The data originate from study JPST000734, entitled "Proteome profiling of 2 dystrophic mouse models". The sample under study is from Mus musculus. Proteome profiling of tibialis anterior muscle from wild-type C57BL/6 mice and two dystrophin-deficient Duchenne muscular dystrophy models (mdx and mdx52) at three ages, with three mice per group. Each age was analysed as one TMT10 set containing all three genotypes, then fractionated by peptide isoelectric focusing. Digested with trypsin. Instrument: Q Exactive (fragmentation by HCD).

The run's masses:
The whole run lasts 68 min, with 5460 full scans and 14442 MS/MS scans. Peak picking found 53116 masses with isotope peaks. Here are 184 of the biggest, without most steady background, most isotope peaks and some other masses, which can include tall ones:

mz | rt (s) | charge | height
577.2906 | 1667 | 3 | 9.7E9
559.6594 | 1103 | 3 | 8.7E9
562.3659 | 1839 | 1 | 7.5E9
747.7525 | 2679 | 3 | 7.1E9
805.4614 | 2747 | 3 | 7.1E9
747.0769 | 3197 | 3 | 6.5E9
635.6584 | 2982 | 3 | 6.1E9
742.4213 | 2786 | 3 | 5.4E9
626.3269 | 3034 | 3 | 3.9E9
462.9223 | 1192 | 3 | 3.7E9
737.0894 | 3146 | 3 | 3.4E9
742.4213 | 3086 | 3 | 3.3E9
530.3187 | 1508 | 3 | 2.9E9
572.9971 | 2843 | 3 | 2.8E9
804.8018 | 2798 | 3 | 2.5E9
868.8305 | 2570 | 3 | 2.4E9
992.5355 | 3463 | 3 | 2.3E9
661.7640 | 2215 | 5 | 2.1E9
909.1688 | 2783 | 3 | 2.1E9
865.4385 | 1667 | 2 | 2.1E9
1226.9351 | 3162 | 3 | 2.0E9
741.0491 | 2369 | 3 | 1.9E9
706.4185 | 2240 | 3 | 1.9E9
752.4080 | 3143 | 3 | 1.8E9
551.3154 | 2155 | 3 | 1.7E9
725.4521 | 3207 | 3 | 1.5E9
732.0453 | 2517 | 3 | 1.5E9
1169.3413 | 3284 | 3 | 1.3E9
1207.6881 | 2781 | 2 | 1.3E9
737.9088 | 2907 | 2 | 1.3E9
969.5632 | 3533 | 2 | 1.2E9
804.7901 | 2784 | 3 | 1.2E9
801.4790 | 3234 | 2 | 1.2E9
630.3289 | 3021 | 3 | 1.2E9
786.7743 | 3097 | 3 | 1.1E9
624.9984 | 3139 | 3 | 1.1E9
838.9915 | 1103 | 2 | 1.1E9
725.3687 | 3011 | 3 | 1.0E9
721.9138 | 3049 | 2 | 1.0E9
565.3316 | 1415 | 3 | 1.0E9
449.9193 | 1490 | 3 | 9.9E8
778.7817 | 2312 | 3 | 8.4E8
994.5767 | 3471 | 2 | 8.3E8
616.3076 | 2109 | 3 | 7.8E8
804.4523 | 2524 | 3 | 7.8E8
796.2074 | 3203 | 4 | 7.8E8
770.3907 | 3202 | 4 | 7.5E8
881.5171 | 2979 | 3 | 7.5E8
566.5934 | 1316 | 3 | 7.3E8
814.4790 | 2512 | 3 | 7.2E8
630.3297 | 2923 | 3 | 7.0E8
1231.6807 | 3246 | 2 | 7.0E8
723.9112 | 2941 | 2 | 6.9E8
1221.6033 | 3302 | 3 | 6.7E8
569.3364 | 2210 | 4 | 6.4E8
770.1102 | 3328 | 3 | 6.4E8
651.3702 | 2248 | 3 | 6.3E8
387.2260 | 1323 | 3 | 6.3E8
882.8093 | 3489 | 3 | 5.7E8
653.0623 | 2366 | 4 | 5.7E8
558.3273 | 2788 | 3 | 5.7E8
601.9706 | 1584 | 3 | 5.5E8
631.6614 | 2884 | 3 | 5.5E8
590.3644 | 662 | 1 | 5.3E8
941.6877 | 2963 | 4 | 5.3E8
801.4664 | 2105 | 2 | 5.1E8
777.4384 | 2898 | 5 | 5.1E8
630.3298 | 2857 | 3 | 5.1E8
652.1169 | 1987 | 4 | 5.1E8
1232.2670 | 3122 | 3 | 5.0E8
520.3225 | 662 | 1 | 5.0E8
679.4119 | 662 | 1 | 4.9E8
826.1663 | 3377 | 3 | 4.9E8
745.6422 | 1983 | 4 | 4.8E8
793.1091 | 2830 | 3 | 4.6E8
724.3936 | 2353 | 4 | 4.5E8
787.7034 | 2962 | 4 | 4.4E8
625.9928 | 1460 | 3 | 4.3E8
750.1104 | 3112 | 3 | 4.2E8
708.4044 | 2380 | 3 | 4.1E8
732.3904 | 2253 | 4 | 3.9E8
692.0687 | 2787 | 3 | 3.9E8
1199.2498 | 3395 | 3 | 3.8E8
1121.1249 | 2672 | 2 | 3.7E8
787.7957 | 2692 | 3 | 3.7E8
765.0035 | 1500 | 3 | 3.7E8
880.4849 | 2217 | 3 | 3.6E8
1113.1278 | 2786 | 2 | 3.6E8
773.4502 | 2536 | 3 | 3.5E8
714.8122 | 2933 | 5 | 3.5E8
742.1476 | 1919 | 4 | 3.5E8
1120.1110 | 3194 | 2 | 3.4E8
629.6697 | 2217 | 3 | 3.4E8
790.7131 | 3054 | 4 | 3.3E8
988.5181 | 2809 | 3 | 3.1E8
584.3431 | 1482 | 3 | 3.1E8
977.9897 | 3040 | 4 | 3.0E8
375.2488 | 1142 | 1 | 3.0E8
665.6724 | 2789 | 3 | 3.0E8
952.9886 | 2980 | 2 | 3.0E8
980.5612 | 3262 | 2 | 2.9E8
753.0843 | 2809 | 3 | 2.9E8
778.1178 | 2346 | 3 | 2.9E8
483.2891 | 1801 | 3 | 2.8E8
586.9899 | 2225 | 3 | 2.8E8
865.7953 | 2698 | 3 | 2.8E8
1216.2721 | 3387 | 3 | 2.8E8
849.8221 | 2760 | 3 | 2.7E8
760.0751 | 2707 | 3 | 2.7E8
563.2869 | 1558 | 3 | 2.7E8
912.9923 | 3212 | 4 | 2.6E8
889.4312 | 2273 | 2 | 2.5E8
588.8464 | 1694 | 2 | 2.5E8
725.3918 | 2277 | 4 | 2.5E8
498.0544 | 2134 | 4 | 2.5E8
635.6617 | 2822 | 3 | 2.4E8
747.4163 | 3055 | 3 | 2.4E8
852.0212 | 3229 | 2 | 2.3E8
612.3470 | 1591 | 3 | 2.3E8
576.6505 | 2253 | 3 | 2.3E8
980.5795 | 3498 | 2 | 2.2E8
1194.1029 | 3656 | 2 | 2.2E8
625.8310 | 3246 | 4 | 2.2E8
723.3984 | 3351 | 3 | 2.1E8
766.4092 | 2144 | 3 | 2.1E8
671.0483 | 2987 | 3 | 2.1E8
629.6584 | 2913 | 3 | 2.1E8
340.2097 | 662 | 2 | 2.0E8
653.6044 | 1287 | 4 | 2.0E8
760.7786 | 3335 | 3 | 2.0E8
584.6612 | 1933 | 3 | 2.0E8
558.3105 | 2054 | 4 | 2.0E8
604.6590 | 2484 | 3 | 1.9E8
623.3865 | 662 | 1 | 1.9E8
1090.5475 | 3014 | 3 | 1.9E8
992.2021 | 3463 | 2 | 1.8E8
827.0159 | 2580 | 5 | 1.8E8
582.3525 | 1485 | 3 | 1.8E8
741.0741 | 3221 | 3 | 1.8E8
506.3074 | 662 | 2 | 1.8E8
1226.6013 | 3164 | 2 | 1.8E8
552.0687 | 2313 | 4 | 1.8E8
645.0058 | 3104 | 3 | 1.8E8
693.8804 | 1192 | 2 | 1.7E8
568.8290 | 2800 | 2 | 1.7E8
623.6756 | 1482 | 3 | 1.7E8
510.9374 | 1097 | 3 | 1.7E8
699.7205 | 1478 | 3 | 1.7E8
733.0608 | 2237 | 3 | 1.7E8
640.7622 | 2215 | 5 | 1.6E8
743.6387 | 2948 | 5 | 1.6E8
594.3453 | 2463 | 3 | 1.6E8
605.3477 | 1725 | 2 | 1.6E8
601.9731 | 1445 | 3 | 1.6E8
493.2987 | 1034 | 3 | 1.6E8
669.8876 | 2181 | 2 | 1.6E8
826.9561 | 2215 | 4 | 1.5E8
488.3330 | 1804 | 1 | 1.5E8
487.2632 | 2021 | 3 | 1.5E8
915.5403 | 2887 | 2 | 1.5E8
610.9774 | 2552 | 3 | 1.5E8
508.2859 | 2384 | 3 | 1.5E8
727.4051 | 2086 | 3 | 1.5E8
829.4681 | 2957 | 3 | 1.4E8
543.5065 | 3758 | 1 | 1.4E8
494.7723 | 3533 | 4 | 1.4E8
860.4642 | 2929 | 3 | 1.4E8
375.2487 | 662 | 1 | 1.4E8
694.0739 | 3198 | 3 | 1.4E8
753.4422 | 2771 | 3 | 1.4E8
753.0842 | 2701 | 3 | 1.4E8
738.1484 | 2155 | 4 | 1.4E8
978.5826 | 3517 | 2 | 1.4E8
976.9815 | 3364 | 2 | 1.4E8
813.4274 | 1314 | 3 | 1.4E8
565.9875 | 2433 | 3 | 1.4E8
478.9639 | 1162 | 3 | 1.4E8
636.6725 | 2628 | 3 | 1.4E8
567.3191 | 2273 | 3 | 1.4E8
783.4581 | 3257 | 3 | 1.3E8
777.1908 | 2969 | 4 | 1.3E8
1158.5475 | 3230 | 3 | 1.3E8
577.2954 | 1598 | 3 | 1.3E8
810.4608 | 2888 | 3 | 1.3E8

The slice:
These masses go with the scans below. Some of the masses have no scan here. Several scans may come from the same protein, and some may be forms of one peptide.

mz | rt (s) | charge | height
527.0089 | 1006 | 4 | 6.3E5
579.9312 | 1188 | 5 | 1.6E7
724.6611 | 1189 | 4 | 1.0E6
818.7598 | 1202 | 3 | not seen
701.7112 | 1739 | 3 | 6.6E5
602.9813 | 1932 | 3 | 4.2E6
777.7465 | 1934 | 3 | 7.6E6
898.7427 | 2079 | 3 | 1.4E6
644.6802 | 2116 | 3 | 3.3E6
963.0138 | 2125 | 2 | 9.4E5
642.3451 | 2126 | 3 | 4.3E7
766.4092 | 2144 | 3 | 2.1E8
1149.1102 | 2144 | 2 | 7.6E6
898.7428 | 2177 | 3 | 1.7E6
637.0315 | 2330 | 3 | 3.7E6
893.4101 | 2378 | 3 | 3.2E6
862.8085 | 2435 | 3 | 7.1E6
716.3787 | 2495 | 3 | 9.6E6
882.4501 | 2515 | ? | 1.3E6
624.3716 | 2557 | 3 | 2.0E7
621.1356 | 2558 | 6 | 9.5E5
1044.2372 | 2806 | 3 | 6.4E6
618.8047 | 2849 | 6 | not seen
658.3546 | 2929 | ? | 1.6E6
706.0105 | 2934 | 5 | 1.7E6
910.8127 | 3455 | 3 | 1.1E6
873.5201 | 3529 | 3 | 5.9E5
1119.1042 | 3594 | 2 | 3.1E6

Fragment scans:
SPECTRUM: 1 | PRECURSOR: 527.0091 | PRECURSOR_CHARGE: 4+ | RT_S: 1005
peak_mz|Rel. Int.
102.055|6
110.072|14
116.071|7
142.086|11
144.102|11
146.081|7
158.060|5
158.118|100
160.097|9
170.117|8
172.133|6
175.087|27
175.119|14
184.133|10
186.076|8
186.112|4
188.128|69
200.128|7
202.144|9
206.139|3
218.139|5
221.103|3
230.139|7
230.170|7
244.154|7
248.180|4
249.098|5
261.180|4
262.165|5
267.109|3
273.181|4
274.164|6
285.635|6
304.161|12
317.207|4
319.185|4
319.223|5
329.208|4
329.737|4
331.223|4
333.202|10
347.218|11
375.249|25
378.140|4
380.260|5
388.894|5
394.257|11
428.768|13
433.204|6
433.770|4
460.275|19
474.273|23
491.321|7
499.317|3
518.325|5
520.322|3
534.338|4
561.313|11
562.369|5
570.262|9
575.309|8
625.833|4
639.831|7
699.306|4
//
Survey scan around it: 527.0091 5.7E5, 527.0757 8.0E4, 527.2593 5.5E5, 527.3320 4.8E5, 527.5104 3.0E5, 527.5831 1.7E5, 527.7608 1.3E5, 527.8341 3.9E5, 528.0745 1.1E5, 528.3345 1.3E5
Fragment ions: immonium E at 102.055; immonium H at 110.072; y1 at 175.119; intact tag at 230.170; y4²⁺ at 285.635; y2 at 304.161; b2²⁺ at 329.737; b3²⁺ at 394.257; y3 at 433.204; b4²⁺ at 474.273; y4 at 570.262; b5²⁺ at 575.309; b6²⁺ at 639.831; y5 at 699.306
Call: [+229.1629]-AK[+229.1629]EC[+57.0215]W[+15.9949]EQEHEER
Assignment confidence: 90%
Protein: Troponin I, slow skeletal muscle (Tnni1, Q9WUZ5)

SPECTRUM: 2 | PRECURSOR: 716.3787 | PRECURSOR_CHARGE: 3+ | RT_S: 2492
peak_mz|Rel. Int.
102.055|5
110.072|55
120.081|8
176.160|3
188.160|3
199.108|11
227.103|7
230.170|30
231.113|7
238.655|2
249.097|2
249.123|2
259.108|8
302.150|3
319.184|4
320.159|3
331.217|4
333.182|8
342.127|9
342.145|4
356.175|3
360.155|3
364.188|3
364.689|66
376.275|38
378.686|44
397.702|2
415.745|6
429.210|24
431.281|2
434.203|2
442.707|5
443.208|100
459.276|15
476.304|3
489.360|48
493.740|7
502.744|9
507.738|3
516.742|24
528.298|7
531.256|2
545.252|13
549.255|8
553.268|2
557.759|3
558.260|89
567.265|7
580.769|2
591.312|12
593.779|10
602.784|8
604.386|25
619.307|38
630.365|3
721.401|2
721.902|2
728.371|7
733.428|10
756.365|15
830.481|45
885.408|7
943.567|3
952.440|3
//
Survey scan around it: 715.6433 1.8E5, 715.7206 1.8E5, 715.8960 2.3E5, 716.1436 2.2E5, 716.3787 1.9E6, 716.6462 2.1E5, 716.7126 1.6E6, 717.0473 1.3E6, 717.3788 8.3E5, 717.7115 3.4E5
Fragment ions: immonium E at 102.055; immonium H at 110.072; immonium F at 120.081; int PE-CO at 199.108; int PE at 227.103; intact tag at 230.170; int FT-H2O at 231.113; int FT at 249.123; int FTA-H2O at 302.150; int FTA at 320.159; b1 at 331.217; int PED at 342.127; y1 at 376.275; b4²⁺ at 378.686; y5²⁺ at 415.745; a2 at 431.281; b5-H2O²⁺ at 434.203; b5²⁺ at 443.208; b2 at 459.276; y2 at 489.360; b6-H2O²⁺ at 507.738; b6²⁺ at 516.742; b7-H2O²⁺ at 558.260; b7²⁺ at 567.265; a3 at 591.312; b8-H2O²⁺ at 593.779; b8²⁺ at 602.784; y3 at 604.386; b3 at 619.307; a4 at 728.371; y4 at 733.428; b4 at 756.365; y5 at 830.481; b5 at 885.408; y6 at 943.567
Call: [+229.1629]-TQC[+57.0215]HEFTALPEDLK[+229.1629]
Assignment confidence: 99%
Protein: Nebulin-related-anchoring protein (Nrap, Q80XB4)

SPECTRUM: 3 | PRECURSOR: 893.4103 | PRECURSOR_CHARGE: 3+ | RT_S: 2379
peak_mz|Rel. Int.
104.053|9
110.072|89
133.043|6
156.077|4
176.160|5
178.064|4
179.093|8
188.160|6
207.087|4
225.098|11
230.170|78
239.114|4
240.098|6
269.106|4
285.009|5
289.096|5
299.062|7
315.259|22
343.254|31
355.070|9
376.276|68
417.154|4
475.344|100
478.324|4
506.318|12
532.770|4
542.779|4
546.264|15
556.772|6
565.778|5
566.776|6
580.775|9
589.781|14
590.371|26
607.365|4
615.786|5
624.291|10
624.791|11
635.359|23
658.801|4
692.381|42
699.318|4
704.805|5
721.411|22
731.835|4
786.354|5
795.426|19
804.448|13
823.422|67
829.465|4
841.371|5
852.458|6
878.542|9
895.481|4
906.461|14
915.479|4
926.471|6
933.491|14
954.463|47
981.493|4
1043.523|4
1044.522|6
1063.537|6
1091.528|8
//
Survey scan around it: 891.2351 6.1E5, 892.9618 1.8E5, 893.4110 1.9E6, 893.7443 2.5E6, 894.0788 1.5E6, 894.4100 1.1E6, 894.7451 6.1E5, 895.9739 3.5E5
Fragment ions: immonium M at 104.053; immonium H at 110.072; immonium C(cam) at 133.043; int HS-H2O at 207.087; int HS at 225.098; intact tag at 230.170; int MH at 269.106; int C[+57.0215]Q at 289.096; a1 at 315.259; b1 at 343.254; y1 at 376.276; int C[+57.0215]QQ at 417.154; y2 at 475.344; a2 at 478.324; b2 at 506.318; b7²⁺ at 546.264; b8-H2O²⁺ at 580.775; b8²⁺ at 589.781; y3 at 590.371; a3 at 607.365; b9-H2O²⁺ at 624.291; b9-H2O²⁺ M+1 at 624.791; b3 at 635.359; b4 at 692.381; y4 at 721.411; a5 at 795.426; y5-CH4SO at 804.448; b5 at 823.422; b12²⁺ at 841.371; a6 at 926.471; y6-CH4SO at 933.491; b6 at 954.463; b7 at 1091.528
Call: [+229.1629]-IYEGMMHSSC[+57.0215]QQEM[+15.9949]MDVK[+229.1629]
Assignment confidence: 98%
Protein: Acyl-protein thioesterase 1 (Lypla1, P97823)

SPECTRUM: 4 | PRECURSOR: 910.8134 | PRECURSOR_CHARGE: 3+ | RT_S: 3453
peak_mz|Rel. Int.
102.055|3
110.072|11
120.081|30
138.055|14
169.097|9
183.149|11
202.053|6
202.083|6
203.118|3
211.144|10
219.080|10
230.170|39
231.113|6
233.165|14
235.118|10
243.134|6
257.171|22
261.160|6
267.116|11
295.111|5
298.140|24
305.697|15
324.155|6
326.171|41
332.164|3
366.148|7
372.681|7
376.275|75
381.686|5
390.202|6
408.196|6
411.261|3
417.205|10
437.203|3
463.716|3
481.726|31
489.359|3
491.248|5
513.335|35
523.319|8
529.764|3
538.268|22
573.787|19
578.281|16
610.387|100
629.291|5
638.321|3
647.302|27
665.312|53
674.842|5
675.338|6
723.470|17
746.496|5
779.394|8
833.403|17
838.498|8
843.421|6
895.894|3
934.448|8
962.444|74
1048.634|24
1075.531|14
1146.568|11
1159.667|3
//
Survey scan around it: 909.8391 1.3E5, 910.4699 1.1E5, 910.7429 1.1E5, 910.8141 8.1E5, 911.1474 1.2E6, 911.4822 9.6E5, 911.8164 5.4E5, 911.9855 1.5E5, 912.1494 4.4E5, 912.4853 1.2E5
Fragment ions: immonium E at 102.055; immonium H at 110.072; immonium F at 120.081; int PA at 169.097; int PL-CO at 183.149; int PL at 211.144; int AM[+15.9949] at 219.080; intact tag at 230.170; int FL-CO at 233.165; int PH at 235.118; int EI at 243.134; y2²⁺ at 257.171; int FL at 261.160; int M[+15.9949]F-CO at 267.116; int M[+15.9949]F at 295.111; int PAE at 298.140; y3²⁺ at 305.697; int PLD at 326.171; int IAM[+15.9949] at 332.164; int AM[+15.9949]F at 366.148; y1 at 376.275; b1 at 390.202; int M[+15.9949]FL at 408.196; b2 at 491.248; y2 at 513.335; b3 at 578.281; y3 at 610.387; b4-H2O at 647.302; b4 at 665.312; y4 at 723.470; b6 at 833.403; y5 at 838.498; a7 at 934.448; b7 at 962.444; y7 at 1048.634; b8 at 1075.531; b9 at 1146.568; y8-H2O at 1159.667
Call: [+229.1629]-C[+57.0215]TSSPAEIAM[+15.9949]FLEPLDLPHK[+229.1629]
Assignment confidence: 99%
Protein: Sentrin-specific protease 8 (Senp8, Q9D2Z4)

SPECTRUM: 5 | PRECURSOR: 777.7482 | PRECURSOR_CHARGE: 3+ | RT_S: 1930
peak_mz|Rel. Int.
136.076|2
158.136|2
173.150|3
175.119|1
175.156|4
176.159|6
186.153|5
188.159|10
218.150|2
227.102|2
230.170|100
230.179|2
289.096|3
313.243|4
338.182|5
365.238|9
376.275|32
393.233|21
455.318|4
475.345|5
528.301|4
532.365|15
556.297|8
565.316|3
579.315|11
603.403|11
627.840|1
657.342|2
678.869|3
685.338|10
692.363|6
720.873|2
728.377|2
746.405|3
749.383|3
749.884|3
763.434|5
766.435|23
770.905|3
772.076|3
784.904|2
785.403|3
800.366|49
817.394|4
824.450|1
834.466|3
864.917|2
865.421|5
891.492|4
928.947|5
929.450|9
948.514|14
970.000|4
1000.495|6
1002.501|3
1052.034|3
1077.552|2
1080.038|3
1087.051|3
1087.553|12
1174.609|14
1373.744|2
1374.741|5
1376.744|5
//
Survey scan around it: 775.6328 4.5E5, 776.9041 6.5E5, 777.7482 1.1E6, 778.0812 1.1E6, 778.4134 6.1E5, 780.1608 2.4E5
Fragment ions: immonium Y at 136.076; int PE at 227.102; intact tag at 230.170; int GAC[+57.0215] at 289.096; a1 at 365.238; y1 at 376.275; b1 at 393.233; int K[+229.1629]P at 455.318; y2 at 475.345; a2 at 528.301; y3 at 532.365; b2 at 556.297; b5²⁺ at 579.315; y4 at 603.403; b6²⁺ at 627.840; a3 at 657.342; b3 at 685.338; b7²⁺ at 692.363; b8²⁺ at 720.873; y5-NH3 at 746.405; b9²⁺ at 749.383; b9²⁺ M+1 at 749.884; y5 at 763.434; y11²⁺ at 766.435; precursor-NH3³⁺ at 772.076; b10²⁺ at 784.904; b10²⁺ M+1 at 785.403; b4 at 800.366; y6 at 834.466; b11²⁺ at 864.917; b11²⁺ M+1 at 865.421; y7 at 891.492; b13²⁺ at 928.947; b13²⁺ M+1 at 929.450; y8 at 948.514; y14²⁺ at 970.000; y9 at 1077.552; y10 at 1174.609
Call: [+229.1629]-YYEDK[+229.1629]PEGGAC[+57.0215]AGVK[+229.1629]
Assignment confidence: 99%
Protein: Cytochrome c oxidase assembly factor 5 (Coa5, Q99M07)

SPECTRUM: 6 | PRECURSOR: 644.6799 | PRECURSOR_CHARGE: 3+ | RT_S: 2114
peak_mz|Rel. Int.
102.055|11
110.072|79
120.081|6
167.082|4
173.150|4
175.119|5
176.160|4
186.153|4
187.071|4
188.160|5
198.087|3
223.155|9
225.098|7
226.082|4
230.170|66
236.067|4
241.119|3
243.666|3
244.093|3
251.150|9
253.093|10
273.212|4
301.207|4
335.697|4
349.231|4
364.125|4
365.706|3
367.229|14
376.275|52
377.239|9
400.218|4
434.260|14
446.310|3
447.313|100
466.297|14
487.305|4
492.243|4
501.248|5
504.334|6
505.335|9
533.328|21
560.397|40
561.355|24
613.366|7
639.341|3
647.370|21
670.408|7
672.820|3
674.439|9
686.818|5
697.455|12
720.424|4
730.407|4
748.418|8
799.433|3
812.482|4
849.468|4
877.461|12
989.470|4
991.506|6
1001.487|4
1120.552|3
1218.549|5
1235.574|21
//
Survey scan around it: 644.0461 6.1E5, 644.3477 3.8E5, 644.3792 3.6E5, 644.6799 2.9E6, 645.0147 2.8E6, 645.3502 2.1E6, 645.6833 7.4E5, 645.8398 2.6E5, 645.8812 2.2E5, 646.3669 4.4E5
Fragment ions: immonium E at 102.055; immonium H at 110.072; immonium F at 120.081; int HL-CO at 223.155; int DH-CO at 225.098; int EN-H2O at 226.082; intact tag at 230.170; int EN at 244.093; int HL at 251.150; int DH at 253.093; y4²⁺ at 349.231; y1 at 376.275; b1 at 377.239; b2 at 434.260; y2 at 447.313; a3 at 505.335; b3 at 533.328; y3 at 560.397; b4 at 647.370; b10²⁺ at 686.818; y4 at 697.455; a5 at 720.424; b5-H2O at 730.407; b5 at 748.418; y5 at 812.482; a6 at 849.468; b6 at 877.461; b7 at 991.506; b8 at 1120.552; b9-NH3 at 1218.549; b9 at 1235.574
Call: [+229.1629]-FGVNTENEDHLAK[+229.1629]
Assignment confidence: 99%
Protein: Phosphodiesterase (Pde4b, B1AWC9)

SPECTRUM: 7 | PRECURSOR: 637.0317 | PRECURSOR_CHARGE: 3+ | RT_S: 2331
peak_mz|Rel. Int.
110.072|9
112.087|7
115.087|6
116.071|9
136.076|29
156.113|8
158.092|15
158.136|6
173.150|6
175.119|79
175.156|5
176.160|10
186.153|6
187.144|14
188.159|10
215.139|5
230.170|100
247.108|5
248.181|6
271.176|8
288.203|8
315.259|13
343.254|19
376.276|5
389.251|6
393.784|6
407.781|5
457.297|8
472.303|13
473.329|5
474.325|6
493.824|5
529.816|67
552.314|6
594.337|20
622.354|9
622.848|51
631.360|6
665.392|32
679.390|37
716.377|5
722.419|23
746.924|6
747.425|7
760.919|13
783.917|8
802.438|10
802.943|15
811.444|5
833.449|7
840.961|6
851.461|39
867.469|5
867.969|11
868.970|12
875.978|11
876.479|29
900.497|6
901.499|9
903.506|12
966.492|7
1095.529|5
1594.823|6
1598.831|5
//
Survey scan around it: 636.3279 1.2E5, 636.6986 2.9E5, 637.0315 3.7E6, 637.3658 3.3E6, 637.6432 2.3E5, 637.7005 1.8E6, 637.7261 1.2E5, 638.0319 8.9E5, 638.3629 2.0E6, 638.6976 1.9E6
Fragment ions: immonium R-NH3 at 112.087; immonium Y at 136.076; y1-NH3 at 158.092; y1 at 175.119; int TI-CO at 187.144; int TI at 215.139; intact tag at 230.170; y2-NH3 at 271.176; y2 at 288.203; a1 at 315.259; b1 at 343.254; y3 at 389.251; b3²⁺ at 407.781; b2 at 457.297; b4²⁺ at 472.303; b5²⁺ at 529.816; y4 at 552.314; b6²⁺ at 594.337; b7²⁺ at 622.848; precursor-NH3³⁺ at 631.360; y5 at 665.392; b8²⁺ at 679.390; int NK[+229.1629]ED at 716.377; y6 at 722.419; b9²⁺ at 760.919; y11²⁺ at 783.917; b10-H2O²⁺ at 802.438; b10-H2O²⁺ M+1 at 802.943; b10²⁺ at 811.444; y7-H2O at 833.449; y7 at 851.461; y8 at 966.492; y9 at 1095.529
Call: [+229.1629]-LNK[+229.1629]EDEGLYTIR
Assignment confidence: 99%
Protein: Myomesin-1 (Myom1, Q62234)

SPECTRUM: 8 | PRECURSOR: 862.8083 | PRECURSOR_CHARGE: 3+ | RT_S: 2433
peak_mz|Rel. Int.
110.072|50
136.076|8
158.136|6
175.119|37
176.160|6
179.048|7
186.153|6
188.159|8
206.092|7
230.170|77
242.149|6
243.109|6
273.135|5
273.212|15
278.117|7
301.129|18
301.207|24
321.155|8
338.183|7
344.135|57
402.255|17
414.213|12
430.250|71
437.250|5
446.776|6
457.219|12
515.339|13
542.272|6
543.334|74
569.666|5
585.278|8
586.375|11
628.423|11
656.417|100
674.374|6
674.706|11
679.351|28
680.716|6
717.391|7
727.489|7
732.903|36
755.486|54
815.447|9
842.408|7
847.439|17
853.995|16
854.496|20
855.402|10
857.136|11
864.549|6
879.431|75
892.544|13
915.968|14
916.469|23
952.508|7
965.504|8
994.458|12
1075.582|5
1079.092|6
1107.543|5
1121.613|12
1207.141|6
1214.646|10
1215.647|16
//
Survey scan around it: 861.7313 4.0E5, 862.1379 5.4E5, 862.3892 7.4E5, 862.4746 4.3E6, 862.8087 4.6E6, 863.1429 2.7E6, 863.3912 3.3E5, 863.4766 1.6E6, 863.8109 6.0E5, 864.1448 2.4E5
Fragment ions: immonium H at 110.072; immonium Y at 136.076; y1 at 175.119; intact tag at 230.170; int NQ at 243.109; a1 at 273.212; b1 at 301.207; y2-NH3 at 321.155; y2 at 338.183; a2 at 402.255; b2 at 430.250; y3 at 437.250; b6²⁺ at 446.776; a3 at 515.339; b3 at 543.334; int DK[+229.1629]L at 586.375; a4 at 628.423; b4 at 656.417; y5 at 679.351; a5 at 727.489; y10²⁺ at 732.903; b5 at 755.486; y13²⁺ at 847.439; b12²⁺ at 853.995; b12²⁺ M+1 at 854.496; a6 at 864.549; y7 at 879.431; b6 at 892.544; y14²⁺ at 915.968; y14²⁺ M+1 at 916.469; y15²⁺ at 965.504; y8 at 994.458; y9 at 1107.543; b9 at 1121.613
Call: [+229.1629]-AELLVHGGDK[+229.1629]LDAENQVYR selected as M+1
Assignment confidence: 99%
Protein: Obscurin (Obscn, A2AAJ9)

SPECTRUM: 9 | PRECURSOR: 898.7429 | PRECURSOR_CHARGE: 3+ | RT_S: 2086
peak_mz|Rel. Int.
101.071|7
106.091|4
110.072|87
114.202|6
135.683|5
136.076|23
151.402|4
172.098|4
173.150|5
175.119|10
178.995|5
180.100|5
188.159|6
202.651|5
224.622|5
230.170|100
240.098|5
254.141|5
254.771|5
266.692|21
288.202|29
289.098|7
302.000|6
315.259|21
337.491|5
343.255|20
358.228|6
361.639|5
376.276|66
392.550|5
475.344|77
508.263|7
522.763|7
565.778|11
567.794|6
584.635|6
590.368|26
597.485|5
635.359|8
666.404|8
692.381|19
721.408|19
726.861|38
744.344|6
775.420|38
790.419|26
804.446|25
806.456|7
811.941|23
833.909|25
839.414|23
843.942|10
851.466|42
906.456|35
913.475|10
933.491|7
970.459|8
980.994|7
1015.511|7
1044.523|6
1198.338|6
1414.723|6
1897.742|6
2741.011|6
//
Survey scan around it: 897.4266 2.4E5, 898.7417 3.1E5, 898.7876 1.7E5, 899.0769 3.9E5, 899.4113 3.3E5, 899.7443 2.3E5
Against scan 3, this peptide measures about 16.00 Da heavier. Recurring here: that scan's b1, b3, b4, y1, y2, y3 and y4. Moved by the same mass: scan 3's b5 to 839.414, b6 to 970.459.
Fragment ions: immonium Q at 101.071; immonium H at 110.072; immonium Y at 136.076; intact tag at 230.170; a1 at 315.259; b1 at 343.255; y1 at 376.276; y2 at 475.344; y3 at 590.368; b3 at 635.359; b4 at 692.381; y4 at 721.408; b5-CH4SO at 775.420; y5-CH4SO at 804.446; b5 at 839.414; b6-CH4SO at 906.456; y6-CH4SO at 933.491; b6 at 970.459
Call: [+229.1629]-IYEGM[+15.9949]MHSSC[+57.0215]QQEM[+15.9949]MDVK[+229.1629]
Assignment confidence: 90%
Protein: Acyl-protein thioesterase 1 (Lypla1, P97823)

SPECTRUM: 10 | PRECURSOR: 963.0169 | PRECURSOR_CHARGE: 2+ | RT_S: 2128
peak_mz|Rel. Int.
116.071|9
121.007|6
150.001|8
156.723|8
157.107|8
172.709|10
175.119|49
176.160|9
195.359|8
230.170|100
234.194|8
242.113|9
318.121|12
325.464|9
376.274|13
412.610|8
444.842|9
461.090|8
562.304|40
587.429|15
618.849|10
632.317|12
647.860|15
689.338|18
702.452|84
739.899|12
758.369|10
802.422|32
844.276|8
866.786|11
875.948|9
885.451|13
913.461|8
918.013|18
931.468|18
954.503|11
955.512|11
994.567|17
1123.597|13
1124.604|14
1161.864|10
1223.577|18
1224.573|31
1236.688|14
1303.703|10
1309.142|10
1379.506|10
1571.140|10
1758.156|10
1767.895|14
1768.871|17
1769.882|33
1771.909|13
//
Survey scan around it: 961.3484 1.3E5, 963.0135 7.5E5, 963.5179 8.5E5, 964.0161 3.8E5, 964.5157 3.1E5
Fragment ions: y1-H2O at 157.107; y1 at 175.119; intact tag at 230.170; int GPS at 242.113; y2-NH3 at 318.121; b1 at 587.429; b6²⁺ at 618.849; y5 at 632.317; y6 at 689.338; b2 at 702.452; y7 at 802.422; b11²⁺ at 875.948; y8-H2O at 913.461; y8 at 931.468; precursor-NH3²⁺ at 954.503; b4 at 994.567; b5 at 1123.597; b5 M+1 at 1124.604; y10 at 1223.577; b6 at 1236.688
Call: [+229.1629]-K[+229.1629]DYEEIGPSIC[+57.0215]R
Assignment confidence: 99%
Protein: Actin-related protein 3 (Actr3, Q99JY9)

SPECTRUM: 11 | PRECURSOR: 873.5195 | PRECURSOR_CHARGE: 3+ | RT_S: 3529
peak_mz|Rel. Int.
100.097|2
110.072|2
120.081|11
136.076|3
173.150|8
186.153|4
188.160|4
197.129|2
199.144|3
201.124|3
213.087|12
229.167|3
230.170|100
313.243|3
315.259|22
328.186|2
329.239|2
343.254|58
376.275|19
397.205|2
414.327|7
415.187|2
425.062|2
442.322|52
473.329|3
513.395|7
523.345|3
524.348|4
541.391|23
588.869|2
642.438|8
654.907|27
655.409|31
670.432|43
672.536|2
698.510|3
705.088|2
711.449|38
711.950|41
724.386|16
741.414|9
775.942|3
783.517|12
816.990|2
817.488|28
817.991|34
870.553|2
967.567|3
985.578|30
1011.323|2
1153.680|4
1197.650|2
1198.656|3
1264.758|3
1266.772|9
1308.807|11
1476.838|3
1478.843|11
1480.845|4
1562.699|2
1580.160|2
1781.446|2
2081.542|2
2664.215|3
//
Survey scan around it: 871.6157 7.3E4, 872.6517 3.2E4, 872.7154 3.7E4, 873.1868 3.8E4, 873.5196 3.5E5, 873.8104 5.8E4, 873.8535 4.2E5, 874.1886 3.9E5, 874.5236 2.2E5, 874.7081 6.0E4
Fragment ions: immonium F at 120.081; int VV at 199.144; int IS at 201.124; int DP at 213.087; intact tag at 230.170; a1 at 315.259; int VVE at 328.186; b1 at 343.254; y1 at 376.275; a2 at 414.327; b2 at 442.322; a3 at 513.395; y2 at 523.345; b3 at 541.391; a4 at 642.438; y6²⁺ at 654.907; y6²⁺ M+1 at 655.409; b4 at 670.432; y7²⁺ at 711.449; y7²⁺ M+1 at 711.950; y3-NH3 at 724.386; y3 at 741.414; b5 at 783.517; y9²⁺ at 817.488; y9²⁺ M+1 at 817.991; b6 at 870.553; b7-H2O at 967.567; b7 at 985.578; b9 at 1197.650; b9 M+1 at 1198.656; y6 at 1308.807
Call: [+229.1629]-LVVEISDPDLPLK[+229.1629]W[+31.9898]FK[+229.1629]
Assignment confidence: 90%
Protein: Myosin-binding protein C, fast-type (Mybpc2, Q5XKE0)

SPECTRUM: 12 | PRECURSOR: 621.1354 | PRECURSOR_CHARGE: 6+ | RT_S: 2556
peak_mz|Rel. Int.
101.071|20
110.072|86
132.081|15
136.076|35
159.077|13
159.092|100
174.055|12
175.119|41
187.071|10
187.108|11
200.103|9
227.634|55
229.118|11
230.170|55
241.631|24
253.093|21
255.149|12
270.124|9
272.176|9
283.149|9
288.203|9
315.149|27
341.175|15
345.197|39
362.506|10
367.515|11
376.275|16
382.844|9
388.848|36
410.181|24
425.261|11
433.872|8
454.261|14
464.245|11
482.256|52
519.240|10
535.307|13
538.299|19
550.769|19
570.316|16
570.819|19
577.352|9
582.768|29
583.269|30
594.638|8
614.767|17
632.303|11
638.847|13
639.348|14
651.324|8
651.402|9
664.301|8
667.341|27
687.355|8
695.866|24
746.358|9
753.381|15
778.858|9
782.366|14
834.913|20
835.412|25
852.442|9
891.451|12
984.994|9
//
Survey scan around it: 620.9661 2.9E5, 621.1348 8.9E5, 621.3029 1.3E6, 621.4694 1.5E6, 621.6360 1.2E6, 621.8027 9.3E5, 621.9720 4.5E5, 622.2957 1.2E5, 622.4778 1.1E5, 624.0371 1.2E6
Fragment ions: immonium Q at 101.071; immonium H at 110.072; immonium Y at 136.076; int DA-CO at 159.077; immonium W at 159.092; y1 at 175.119; int DA at 187.071; int AQ at 200.103; int LD at 229.118; intact tag at 230.170; b2²⁺ at 241.631; int HD at 253.093; y2 at 288.203; b3²⁺ at 315.149; b1 at 345.197; b8³⁺ at 410.181; a2 at 454.261; y9³⁺ at 464.245; b2 at 482.256; b11³⁺ at 519.240; y4 at 538.299; y7²⁺ at 570.316; y7²⁺ M+1 at 570.819; y12³⁺ at 594.638; b8²⁺ at 614.767; y8²⁺ at 638.847; y8²⁺ M+1 at 639.348; b9²⁺ at 664.301; y5 at 667.341; y9-NH3²⁺ at 687.355; y9²⁺ at 695.866; y10²⁺ at 753.381; y6 at 782.366; y11²⁺ at 834.913; y11²⁺ M+1 at 835.412; y12²⁺ at 891.451
Call: [+229.1629]-DHM[+15.9949]VTM[+15.9949]HDVLDAQWLYDNHK[+229.1629]DESYLR
Assignment confidence: 99%
Protein: H/ACA ribonucleoprotein complex subunit DKC1 (Dkc1, Q9ESX5)

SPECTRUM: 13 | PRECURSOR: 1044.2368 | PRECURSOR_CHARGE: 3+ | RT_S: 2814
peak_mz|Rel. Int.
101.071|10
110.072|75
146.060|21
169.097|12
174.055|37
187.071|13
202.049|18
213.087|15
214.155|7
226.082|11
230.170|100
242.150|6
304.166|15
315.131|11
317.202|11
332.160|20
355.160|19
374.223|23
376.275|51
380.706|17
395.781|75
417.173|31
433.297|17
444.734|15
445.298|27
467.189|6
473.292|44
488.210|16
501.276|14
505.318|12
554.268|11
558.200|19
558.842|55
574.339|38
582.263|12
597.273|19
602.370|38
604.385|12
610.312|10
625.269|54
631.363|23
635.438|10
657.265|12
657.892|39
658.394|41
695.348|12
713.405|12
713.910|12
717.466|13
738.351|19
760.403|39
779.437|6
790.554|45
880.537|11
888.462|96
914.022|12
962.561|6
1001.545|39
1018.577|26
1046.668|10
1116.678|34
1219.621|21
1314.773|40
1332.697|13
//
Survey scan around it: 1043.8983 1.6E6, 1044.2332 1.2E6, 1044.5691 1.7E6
Fragment ions: immonium Q at 101.071; int GE at 187.071; int QI-CO at 214.155; intact tag at 230.170; int QI at 242.150; int IW[+31.9898]-CO at 304.166; int GEQ at 315.131; b1 at 317.202; int IW[+31.9898] at 332.160; b2 at 374.223; y1 at 376.275; y3²⁺ at 395.781; y2 at 433.297; a3 at 445.298; b3 at 473.292; y6²⁺ at 558.842; b4 at 574.339; b5 at 631.363; y8²⁺ at 657.892; y8²⁺ M+1 at 658.394; y9-H2O²⁺ at 713.405; y9-H2O²⁺ M+1 at 713.910; b6 at 760.403; y10²⁺ at 779.437; y3 at 790.554; b7 at 888.462; b8 at 1001.545; y6 at 1116.678; b9 at 1219.621; y8 at 1314.773; b10 at 1332.697
Call: [+229.1629]-SGVTGEQIW[+31.9898]LQINEPTPNDK[+229.1629]GK[+229.1629]
Assignment confidence: 90%
Protein: Myomesin-1 (Myom1, Q62234)

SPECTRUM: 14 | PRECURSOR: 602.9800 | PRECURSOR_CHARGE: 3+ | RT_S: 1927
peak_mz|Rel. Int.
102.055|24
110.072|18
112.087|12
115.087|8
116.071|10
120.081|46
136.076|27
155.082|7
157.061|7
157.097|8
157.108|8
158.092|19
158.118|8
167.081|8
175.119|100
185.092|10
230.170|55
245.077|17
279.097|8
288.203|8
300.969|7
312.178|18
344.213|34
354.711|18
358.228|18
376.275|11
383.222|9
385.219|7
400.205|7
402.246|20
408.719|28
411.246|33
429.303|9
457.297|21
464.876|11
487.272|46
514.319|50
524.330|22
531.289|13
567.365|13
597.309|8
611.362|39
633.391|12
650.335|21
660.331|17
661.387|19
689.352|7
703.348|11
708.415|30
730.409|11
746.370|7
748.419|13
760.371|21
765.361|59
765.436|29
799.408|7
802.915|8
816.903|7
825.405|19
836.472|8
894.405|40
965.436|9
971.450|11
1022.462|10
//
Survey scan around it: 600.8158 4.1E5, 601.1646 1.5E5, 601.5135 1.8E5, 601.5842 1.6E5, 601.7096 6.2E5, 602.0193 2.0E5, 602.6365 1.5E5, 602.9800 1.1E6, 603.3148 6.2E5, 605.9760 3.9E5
Fragment ions: immonium E at 102.055; immonium R-NH3 at 112.087; immonium F at 120.081; y1-H2O at 157.108; y1-NH3 at 158.092; y1 at 175.119; intact tag at 230.170; y2 at 288.203; b1 at 344.213; y3-NH3 at 385.219; y6-NH3²⁺ at 400.205; y3 at 402.246; y6²⁺ at 408.719; a2 at 429.303; b2 at 457.297; b3 at 514.319; y4 at 531.289; precursor-NH3³⁺ at 597.309; a4 at 633.391; y5 at 660.331; b4 at 661.387; b11²⁺ at 703.348; b5-H2O at 730.409; b5 at 748.419; b12²⁺ at 760.371; y6-NH3 at 799.408; y8-NH3 at 971.450
Call: [+229.1629]-NLGFSAGDREENIR
Assignment confidence: 99%
Protein: Bifunctional 3'-phosphoadenosine 5'-phosphosulfate synthase 2 (Papss2, O88428)

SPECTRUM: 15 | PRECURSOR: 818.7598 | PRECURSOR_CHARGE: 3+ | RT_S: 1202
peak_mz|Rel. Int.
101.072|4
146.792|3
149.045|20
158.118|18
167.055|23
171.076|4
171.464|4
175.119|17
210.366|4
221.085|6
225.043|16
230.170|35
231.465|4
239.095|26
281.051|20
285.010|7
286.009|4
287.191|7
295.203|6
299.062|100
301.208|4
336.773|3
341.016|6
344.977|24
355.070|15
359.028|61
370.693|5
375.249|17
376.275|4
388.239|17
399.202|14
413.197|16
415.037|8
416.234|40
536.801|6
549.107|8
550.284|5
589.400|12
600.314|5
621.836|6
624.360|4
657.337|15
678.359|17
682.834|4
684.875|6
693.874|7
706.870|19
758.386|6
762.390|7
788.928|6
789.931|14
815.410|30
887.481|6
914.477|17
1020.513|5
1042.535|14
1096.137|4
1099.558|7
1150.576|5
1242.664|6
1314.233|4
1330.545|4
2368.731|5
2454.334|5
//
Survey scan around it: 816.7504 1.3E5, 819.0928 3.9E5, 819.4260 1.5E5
Fragment ions: immonium Q at 101.072; y1 at 175.119; intact tag at 230.170; b1 at 287.191; y3²⁺ at 295.203; a2 at 388.239; b2 at 416.234; y8²⁺ at 536.801; y3 at 589.400; y10²⁺ at 621.836; b5 at 657.337; y11²⁺ at 678.359; y12²⁺ at 706.870; b6 at 758.386; y13-NH3²⁺ at 762.390; b7 at 815.410; y6-NH3 at 887.481; b8 at 914.477; b9 at 1042.535; b10 at 1099.558; y10 at 1242.664
Call: [+229.1629]-GEP[+15.9949]GATGVQGP[+15.9949]P[+15.9949]GPAGEEGK[+229.1629]R
Assignment confidence: 70%
Protein: Collagen alpha-1(I) chain (Col1a1, P11087), if the peptide is right

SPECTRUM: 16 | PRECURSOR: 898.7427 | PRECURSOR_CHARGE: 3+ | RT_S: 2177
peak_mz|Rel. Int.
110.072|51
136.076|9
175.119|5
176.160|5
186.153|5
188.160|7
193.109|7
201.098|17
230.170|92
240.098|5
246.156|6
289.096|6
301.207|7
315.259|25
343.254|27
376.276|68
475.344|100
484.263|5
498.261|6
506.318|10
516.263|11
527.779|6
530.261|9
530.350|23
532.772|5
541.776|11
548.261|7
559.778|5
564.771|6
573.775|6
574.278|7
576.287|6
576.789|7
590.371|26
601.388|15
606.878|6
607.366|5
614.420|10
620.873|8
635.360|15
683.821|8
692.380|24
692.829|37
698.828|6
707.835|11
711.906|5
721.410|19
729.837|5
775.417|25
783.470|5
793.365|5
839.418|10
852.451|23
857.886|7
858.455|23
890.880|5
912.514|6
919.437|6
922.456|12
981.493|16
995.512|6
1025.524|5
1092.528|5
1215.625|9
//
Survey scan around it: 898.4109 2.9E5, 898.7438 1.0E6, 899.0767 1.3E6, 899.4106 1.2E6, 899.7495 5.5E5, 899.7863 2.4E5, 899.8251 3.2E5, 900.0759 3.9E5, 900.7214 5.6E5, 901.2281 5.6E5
Same precursor as scan 9, but 2 min later. A modification may sit on another residue here, which would move the fragments between the two sites. Recurring here: scan 9's b1, b3, b4, b5, y1, y2, y3 and y4.
Fragment ions: immonium H at 110.072; immonium Y at 136.076; intact tag at 230.170; int C[+57.0215]Q at 289.096; a1 at 315.259; b1 at 343.254; y1 at 376.276; y2 at 475.344; b2 at 506.318; y3 at 590.371; a3 at 607.366; b3 at 635.360; b4 at 692.380; y4 at 721.410; b5-CH4SO at 775.417; b5 at 839.418; y5 at 852.451; b6-CH4SO at 922.456; y6 at 981.493; y7-NH3 at 1092.528
Call: [+229.1629]-IYEGM[+15.9949]M[+15.9949]HSSC[+57.0215]QQEMMDVK[+229.1629]
Assignment confidence: 99%
Protein: Acyl-protein thioesterase 1 (Lypla1, P97823)

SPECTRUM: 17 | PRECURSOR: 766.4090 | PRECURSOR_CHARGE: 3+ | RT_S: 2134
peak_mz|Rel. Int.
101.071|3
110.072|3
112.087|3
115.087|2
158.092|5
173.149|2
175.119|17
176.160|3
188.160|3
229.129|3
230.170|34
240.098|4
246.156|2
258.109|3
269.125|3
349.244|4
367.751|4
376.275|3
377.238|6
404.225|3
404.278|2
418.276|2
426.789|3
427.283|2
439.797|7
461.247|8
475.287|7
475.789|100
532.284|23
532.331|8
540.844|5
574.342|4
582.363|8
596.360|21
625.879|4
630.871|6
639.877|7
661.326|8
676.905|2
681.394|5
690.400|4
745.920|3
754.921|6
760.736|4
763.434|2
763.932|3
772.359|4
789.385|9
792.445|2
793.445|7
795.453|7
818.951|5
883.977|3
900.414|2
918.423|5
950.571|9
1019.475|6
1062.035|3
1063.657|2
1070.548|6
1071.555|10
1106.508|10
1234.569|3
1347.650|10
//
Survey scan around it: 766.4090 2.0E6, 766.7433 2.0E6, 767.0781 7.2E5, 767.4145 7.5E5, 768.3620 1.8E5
Fragment ions: immonium Q at 101.071; immonium R-NH3 at 112.087; y1-NH3 at 158.092; y1 at 175.119; y2-NH3 at 229.129; intact tag at 230.170; int EQ-H2O at 240.098; y2 at 246.156; int EQ at 258.109; a1 at 349.244; b2²⁺ at 367.751; b1 at 377.238; y4 at 404.225; b3²⁺ at 418.276; y5 at 461.247; b4²⁺ at 475.789; y6 at 532.284; b5²⁺ at 532.331; int K[+229.1629]TD at 574.342; b6²⁺ at 596.360; b7-H2O²⁺ at 630.871; b7²⁺ at 639.877; y7 at 661.326; b8-H2O²⁺ at 681.394; b8²⁺ at 690.400; b9-H2O²⁺ at 745.920; b9²⁺ at 754.921; precursor-NH3³⁺ at 760.736; y8-NH3 at 772.359; y8 at 789.385; b10²⁺ at 818.951; y9-H2O at 900.414; y9 at 918.423; b4 at 950.571; y10 at 1019.475; b5 at 1063.657; y11 at 1106.508; y12 at 1234.569; y13 at 1347.650
Call: [+229.1629]-FK[+229.1629]TDLQSTEQEAGGTAR
Assignment confidence: 99%
Protein: Obscurin (Obscn, A2AAJ9)

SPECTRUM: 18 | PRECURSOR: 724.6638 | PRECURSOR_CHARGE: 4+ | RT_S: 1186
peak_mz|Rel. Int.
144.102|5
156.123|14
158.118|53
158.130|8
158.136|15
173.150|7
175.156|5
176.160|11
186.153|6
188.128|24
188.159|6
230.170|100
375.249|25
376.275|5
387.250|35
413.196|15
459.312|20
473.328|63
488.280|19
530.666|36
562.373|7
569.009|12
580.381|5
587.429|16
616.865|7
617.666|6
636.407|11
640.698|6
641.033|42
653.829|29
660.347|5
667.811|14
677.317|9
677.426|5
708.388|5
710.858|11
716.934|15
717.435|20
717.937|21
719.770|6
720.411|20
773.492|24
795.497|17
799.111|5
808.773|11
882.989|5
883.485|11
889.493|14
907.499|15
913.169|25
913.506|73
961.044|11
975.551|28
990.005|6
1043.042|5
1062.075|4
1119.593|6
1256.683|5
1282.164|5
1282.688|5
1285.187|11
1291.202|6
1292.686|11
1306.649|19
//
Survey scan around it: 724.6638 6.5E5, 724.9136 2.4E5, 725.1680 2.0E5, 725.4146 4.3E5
Fragment ions: intact tag at 230.170; y1 at 376.275; b3²⁺ at 387.250; y4²⁺ at 459.312; y2 at 473.328; b5²⁺ at 488.280; y8³⁺ at 530.666; y9³⁺ at 569.009; b1 at 587.429; y7²⁺ at 616.865; y11³⁺ at 641.033; b8²⁺ at 653.829; b12³⁺ at 660.347; y13³⁺ at 708.388; precursor-NH3⁴⁺ at 720.411; b3 at 773.492; y8²⁺ at 795.497; y11²⁺ at 961.044; b5 at 975.551; b12²⁺ at 990.005; y13²⁺ at 1062.075; y14²⁺ at 1119.593; b8 at 1306.649
Call: [+229.1629]-K[+229.1629]ADSDSEDK[+229.1629]GEESK[+229.1629]PK[+229.1629]
Assignment confidence: 99%
Protein: Chromobox protein homolog 1 (Cbx1, P83917)

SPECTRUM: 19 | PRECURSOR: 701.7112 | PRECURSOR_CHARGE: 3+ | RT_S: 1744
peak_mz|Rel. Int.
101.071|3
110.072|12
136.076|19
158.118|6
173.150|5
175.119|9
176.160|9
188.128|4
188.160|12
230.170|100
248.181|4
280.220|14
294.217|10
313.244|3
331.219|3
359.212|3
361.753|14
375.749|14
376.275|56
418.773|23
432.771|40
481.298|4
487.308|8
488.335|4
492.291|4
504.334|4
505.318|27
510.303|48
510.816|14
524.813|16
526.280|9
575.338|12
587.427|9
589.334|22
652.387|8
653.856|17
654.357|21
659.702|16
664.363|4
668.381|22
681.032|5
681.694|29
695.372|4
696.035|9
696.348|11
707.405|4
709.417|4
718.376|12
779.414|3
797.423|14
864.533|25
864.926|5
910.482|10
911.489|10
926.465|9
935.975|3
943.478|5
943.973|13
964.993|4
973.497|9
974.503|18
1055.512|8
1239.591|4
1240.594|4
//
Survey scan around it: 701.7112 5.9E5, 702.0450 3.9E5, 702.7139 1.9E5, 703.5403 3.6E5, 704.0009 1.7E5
Fragment ions: immonium Y at 136.076; intact tag at 230.170; b1²⁺ at 294.217; b2²⁺ at 375.749; y1 at 376.275; b3²⁺ at 432.771; b4²⁺ at 481.298; y2-H2O at 487.308; y2 at 505.318; b5²⁺ at 524.813; b1 at 587.427; b6²⁺ at 589.334; b7²⁺ at 653.856; b7²⁺ M+1 at 654.357; y3 at 668.381; precursor-NH3³⁺ at 696.035; b8²⁺ at 718.376; y4-H2O at 779.414; y4 at 797.423; b3 at 864.533; y5 at 926.465; y6 at 1055.512; y8 at 1239.591; y8 M+1 at 1240.594
Call: [+229.1629]-K[+229.1629]YNPSEEEYEK[+229.1629]
Assignment confidence: 99%
Protein: Phosphatidylinositol 4-phosphate 3-kinase C2 domain-containing subunit alpha (Pik3c2a, Q61194)

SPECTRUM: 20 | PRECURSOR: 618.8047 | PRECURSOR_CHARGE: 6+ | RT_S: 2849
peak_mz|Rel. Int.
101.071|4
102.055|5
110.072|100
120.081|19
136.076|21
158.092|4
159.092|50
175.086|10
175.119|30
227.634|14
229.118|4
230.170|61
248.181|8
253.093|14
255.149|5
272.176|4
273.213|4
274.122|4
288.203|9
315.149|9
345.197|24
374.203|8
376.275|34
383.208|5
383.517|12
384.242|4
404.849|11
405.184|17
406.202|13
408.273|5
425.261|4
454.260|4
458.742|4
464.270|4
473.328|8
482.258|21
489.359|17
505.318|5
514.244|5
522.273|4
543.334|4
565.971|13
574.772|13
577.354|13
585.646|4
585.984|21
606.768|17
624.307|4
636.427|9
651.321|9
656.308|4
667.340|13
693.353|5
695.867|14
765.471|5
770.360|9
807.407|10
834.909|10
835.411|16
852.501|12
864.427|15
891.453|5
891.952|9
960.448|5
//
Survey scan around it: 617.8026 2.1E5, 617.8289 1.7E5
Fragment ions: immonium Q at 101.071; immonium E at 102.055; immonium H at 110.072; immonium Y at 136.076; y1-NH3 at 158.092; immonium W at 159.092; y1 at 175.119; int LD at 229.118; intact tag at 230.170; int HD at 253.093; y2 at 288.203; b3²⁺ at 315.149; b1 at 345.197; b8³⁺ at 404.849; b8³⁺ M+1 at 405.184; b5-H2O²⁺ at 406.202; a2 at 454.260; b2 at 482.258; b8²⁺ at 606.768; b9²⁺ at 656.308; y5 at 667.340; y9²⁺ at 695.867; b11²⁺ at 770.360; y11²⁺ at 834.909; y11²⁺ M+1 at 835.411; y12²⁺ at 891.453; y12²⁺ M+1 at 891.952; b6 at 960.448
Call: [+229.1629]-DHM[+15.9949]VTMHDVLDAQWLYDNHK[+229.1629]DESYLR selected as M+2
Assignment confidence: 90%
Runners-up: [+229.1629]-DHMVTM[+15.9949]HDVLDAQWLYDNHK[+229.1629]DESYLR selected as M+2 (prob. 5%)
The doubt is over which residue is modified.
Protein: H/ACA ribonucleoprotein complex subunit DKC1 (Dkc1, Q9ESX5)

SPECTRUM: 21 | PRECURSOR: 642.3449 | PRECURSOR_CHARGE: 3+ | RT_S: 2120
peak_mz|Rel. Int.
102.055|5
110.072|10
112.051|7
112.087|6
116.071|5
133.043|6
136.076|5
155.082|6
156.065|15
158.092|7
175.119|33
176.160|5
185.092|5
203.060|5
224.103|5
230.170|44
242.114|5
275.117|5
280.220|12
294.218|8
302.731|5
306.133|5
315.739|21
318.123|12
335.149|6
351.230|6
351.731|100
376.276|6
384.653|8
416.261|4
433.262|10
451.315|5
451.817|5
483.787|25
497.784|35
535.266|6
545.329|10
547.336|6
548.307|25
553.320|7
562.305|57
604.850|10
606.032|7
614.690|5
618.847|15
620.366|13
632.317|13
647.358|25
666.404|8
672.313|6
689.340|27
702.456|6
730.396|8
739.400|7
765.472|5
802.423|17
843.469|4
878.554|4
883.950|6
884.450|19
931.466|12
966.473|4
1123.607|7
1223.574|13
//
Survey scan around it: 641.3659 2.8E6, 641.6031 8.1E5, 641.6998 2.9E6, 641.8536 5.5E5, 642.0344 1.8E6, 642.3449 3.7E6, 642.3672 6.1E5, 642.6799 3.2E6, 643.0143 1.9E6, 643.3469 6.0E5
Same neutral mass as scan 10, at another charge and at about the same time. Shared peaks include scan 10's b5, b6²⁺, y1, y5, y6, y7, y8 and y10.
Fragment ions: immonium E at 102.055; immonium R-NH3 at 112.087; immonium C(cam) at 133.043; immonium Y at 136.076; int GP at 155.082; y1-NH3 at 158.092; y1 at 175.119; int PS at 185.092; int GPS-H2O at 224.103; intact tag at 230.170; int GPS at 242.114; b1²⁺ at 294.218; y2-NH3 at 318.123; y2 at 335.149; b2²⁺ at 351.731; b3²⁺ at 433.262; b4²⁺ at 497.784; y4 at 535.266; b5²⁺ at 562.305; b6²⁺ at 618.847; y5 at 632.317; b7²⁺ at 647.358; y6-NH3 at 672.313; y6 at 689.340; b2 at 702.456; b9-H2O²⁺ at 730.396; b9²⁺ at 739.400; y7 at 802.423; y8 at 931.466; b5 at 1123.607; y10 at 1223.574
Call: [+229.1629]-K[+229.1629]DYEEIGPSIC[+57.0215]R
Assignment confidence: 99%
Protein: Actin-related protein 3 (Actr3, Q99JY9)

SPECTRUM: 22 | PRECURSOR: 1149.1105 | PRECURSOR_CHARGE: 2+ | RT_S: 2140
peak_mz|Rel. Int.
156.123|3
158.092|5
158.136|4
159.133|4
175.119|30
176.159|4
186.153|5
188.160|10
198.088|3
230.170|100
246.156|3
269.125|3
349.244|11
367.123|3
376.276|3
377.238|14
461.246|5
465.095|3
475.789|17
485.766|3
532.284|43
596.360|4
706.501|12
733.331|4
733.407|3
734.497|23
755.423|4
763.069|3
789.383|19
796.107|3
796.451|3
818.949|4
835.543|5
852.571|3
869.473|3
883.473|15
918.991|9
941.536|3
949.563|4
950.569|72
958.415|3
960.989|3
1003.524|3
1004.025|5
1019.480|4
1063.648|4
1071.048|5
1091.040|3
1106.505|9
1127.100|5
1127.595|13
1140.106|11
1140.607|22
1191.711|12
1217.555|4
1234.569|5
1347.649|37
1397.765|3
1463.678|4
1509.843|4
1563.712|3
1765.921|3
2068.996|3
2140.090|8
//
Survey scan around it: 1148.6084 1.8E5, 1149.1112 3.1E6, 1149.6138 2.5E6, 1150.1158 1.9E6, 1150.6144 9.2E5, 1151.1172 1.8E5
Same neutral mass as scan 17, at another charge and at about the same time. Recurring here: scan 17's y2, y5, y6, y8, y10, y11, y12 and y13.
Fragment ions: y1-NH3 at 158.092; y1 at 175.119; intact tag at 230.170; y2 at 246.156; a1 at 349.244; b1 at 377.238; y5 at 461.246; y6 at 532.284; a2 at 706.501; b2 at 734.497; y8 at 789.383; b10²⁺ at 818.949; b3 at 835.543; b11²⁺ at 883.473; b12²⁺ at 918.991; b4 at 950.569; y16²⁺ at 960.989; y10 at 1019.480; b5 at 1063.648; y11 at 1106.505; precursor-H2O²⁺ at 1140.106; precursor-NH3²⁺ at 1140.607; b6 at 1191.711; y12 at 1234.569; y13 at 1347.649; y15 at 1563.712; b11 at 1765.921
Call: [+229.1629]-FK[+229.1629]TDLQSTEQEAGGTAR
Assignment confidence: 99%
Protein: Obscurin (Obscn, A2AAJ9)

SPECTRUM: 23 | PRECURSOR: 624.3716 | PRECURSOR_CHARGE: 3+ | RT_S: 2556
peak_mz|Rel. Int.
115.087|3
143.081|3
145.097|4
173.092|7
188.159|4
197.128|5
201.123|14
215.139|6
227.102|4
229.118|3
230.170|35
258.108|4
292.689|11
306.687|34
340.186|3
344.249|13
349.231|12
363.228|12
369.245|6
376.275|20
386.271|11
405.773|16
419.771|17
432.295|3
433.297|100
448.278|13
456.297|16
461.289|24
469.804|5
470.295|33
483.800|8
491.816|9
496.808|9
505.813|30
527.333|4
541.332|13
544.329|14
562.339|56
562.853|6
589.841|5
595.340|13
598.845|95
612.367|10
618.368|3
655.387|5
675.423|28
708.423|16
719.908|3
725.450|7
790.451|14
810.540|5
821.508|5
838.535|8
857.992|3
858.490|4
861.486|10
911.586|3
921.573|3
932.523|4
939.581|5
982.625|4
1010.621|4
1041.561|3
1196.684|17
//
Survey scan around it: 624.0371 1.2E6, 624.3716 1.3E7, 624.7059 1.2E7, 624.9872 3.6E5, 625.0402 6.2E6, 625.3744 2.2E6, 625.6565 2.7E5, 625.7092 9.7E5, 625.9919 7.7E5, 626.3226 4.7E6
Fragment ions: int AA-CO at 115.087; int AA at 143.081; int TA-CO at 145.097; int TA at 173.092; int LT-H2O at 197.128; int DL-CO at 201.123; int LT at 215.139; int PE at 227.102; int DL at 229.118; intact tag at 230.170; int AAD at 258.108; b3²⁺ at 306.687; int PEL at 340.186; b4²⁺ at 363.228; y1 at 376.275; b1 at 386.271; b5²⁺ at 419.771; y2 at 433.297; b6-H2O²⁺ at 461.289; b6²⁺ at 470.295; b7-H2O²⁺ at 496.808; b7²⁺ at 505.813; b8²⁺ at 541.332; y3-H2O at 544.329; y3 at 562.339; b9-H2O²⁺ at 589.841; b3-NH3 at 595.340; b9²⁺ at 598.845; b3 at 612.367; precursor-H2O³⁺ at 618.368; b10²⁺ at 655.387; y4 at 675.423; b4-NH3 at 708.423; b11²⁺ at 719.908; b4 at 725.450; y5 at 790.451; a5 at 810.540; b5-NH3 at 821.508; b5 at 838.535; y6 at 861.486; a6 at 911.586; b6-H2O at 921.573; y7 at 932.523; b6 at 939.581; a7 at 982.625; b7 at 1010.621; b9 at 1196.684
Call: [+229.1629]-RPELLTAADLEGK[+229.1629]
Assignment confidence: 99%
Protein: Protein arginine N-methyltransferase 7 (Prmt7, Q922X9)

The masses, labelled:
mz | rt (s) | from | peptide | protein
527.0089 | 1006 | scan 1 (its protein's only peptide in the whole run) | [+229.1629]-AK[+229.1629]EC[+57.0215]W[+15.9949]EQEHEER | Tnni1 (rests on one peptide)
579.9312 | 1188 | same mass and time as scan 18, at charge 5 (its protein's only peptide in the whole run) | [+229.1629]-K[+229.1629]ADSDSEDK[+229.1629]GEESK[+229.1629]PK[+229.1629] | Cbx1 (rests on one peptide)
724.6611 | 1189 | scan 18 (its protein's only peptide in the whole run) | [+229.1629]-K[+229.1629]ADSDSEDK[+229.1629]GEESK[+229.1629]PK[+229.1629] | Cbx1 (rests on one peptide)
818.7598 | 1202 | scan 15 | [+229.1629]-GEP[+15.9949]GATGVQGP[+15.9949]P[+15.9949]GPAGEEGK[+229.1629]R (uncertain) | Col1a1, if the peptide is right
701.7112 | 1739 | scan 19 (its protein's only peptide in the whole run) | [+229.1629]-K[+229.1629]YNPSEEEYEK[+229.1629] | Pik3c2a (rests on one peptide)
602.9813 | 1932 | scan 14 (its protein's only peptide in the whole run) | [+229.1629]-NLGFSAGDREENIR | Papss2 (rests on one peptide)
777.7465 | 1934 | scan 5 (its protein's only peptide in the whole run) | [+229.1629]-YYEDK[+229.1629]PEGGAC[+57.0215]AGVK[+229.1629] | Coa5 (rests on one peptide)
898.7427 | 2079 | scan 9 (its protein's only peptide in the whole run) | [+229.1629]-IYEGM[+15.9949]MHSSC[+57.0215]QQEM[+15.9949]MDVK[+229.1629] | Lypla1 (rests on one peptide)
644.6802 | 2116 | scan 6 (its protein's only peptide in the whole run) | [+229.1629]-FGVNTENEDHLAK[+229.1629] | Pde4b (rests on one peptide)
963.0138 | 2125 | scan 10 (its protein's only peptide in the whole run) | [+229.1629]-K[+229.1629]DYEEIGPSIC[+57.0215]R | Actr3 (rests on one peptide)
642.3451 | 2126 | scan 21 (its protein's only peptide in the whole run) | [+229.1629]-K[+229.1629]DYEEIGPSIC[+57.0215]R | Actr3 (rests on one peptide)
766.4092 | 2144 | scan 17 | [+229.1629]-FK[+229.1629]TDLQSTEQEAGGTAR | Obscn
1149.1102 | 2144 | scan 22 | [+229.1629]-FK[+229.1629]TDLQSTEQEAGGTAR | Obscn
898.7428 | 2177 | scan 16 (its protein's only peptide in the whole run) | [+229.1629]-IYEGM[+15.9949]M[+15.9949]HSSC[+57.0215]QQEMMDVK[+229.1629] | Lypla1 (rests on one peptide)
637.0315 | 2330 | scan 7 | [+229.1629]-LNK[+229.1629]EDEGLYTIR | Myom1
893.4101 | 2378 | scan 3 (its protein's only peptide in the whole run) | [+229.1629]-IYEGMMHSSC[+57.0215]QQEM[+15.9949]MDVK[+229.1629] | Lypla1 (rests on one peptide)
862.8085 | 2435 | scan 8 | [+229.1629]-AELLVHGGDK[+229.1629]LDAENQVYR selected as M+1 | Obscn
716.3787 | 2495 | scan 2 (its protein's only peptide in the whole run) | [+229.1629]-TQC[+57.0215]HEFTALPEDLK[+229.1629] | Nrap (rests on one peptide)
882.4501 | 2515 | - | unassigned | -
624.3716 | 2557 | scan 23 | [+229.1629]-RPELLTAADLEGK[+229.1629] | Prmt7
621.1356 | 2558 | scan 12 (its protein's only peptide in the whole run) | [+229.1629]-DHM[+15.9949]VTM[+15.9949]HDVLDAQWLYDNHK[+229.1629]DESYLR | Dkc1 (rests on one peptide)
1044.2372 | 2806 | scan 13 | [+229.1629]-SGVTGEQIW[+31.9898]LQINEPTPNDK[+229.1629]GK[+229.1629] | Myom1
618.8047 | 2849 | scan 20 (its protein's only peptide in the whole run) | [+229.1629]-DHM[+15.9949]VTMHDVLDAQWLYDNHK[+229.1629]DESYLR selected as M+2 (site uncertain) | Dkc1 (rests on one peptide)
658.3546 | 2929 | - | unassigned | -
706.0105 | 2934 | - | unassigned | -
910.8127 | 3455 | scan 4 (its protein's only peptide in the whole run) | [+229.1629]-C[+57.0215]TSSPAEIAM[+15.9949]FLEPLDLPHK[+229.1629] | Senp8 (rests on one peptide)
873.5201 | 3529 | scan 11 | [+229.1629]-LVVEISDPDLPLK[+229.1629]W[+31.9898]FK[+229.1629] | Mybpc2
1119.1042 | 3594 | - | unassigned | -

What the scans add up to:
- Scans 7 and 13: 2 peptides of Myomesin-1 (Myom1, Q62234). These scans cover residues 452-463 and 1489-1510 of its 1667 residues.
- Scans 8, 17 and 22: 2 peptides of Obscurin (Obscn, A2AAJ9). These scans cover residues 5015-5031 and 7391-7409 of its 8886 residues.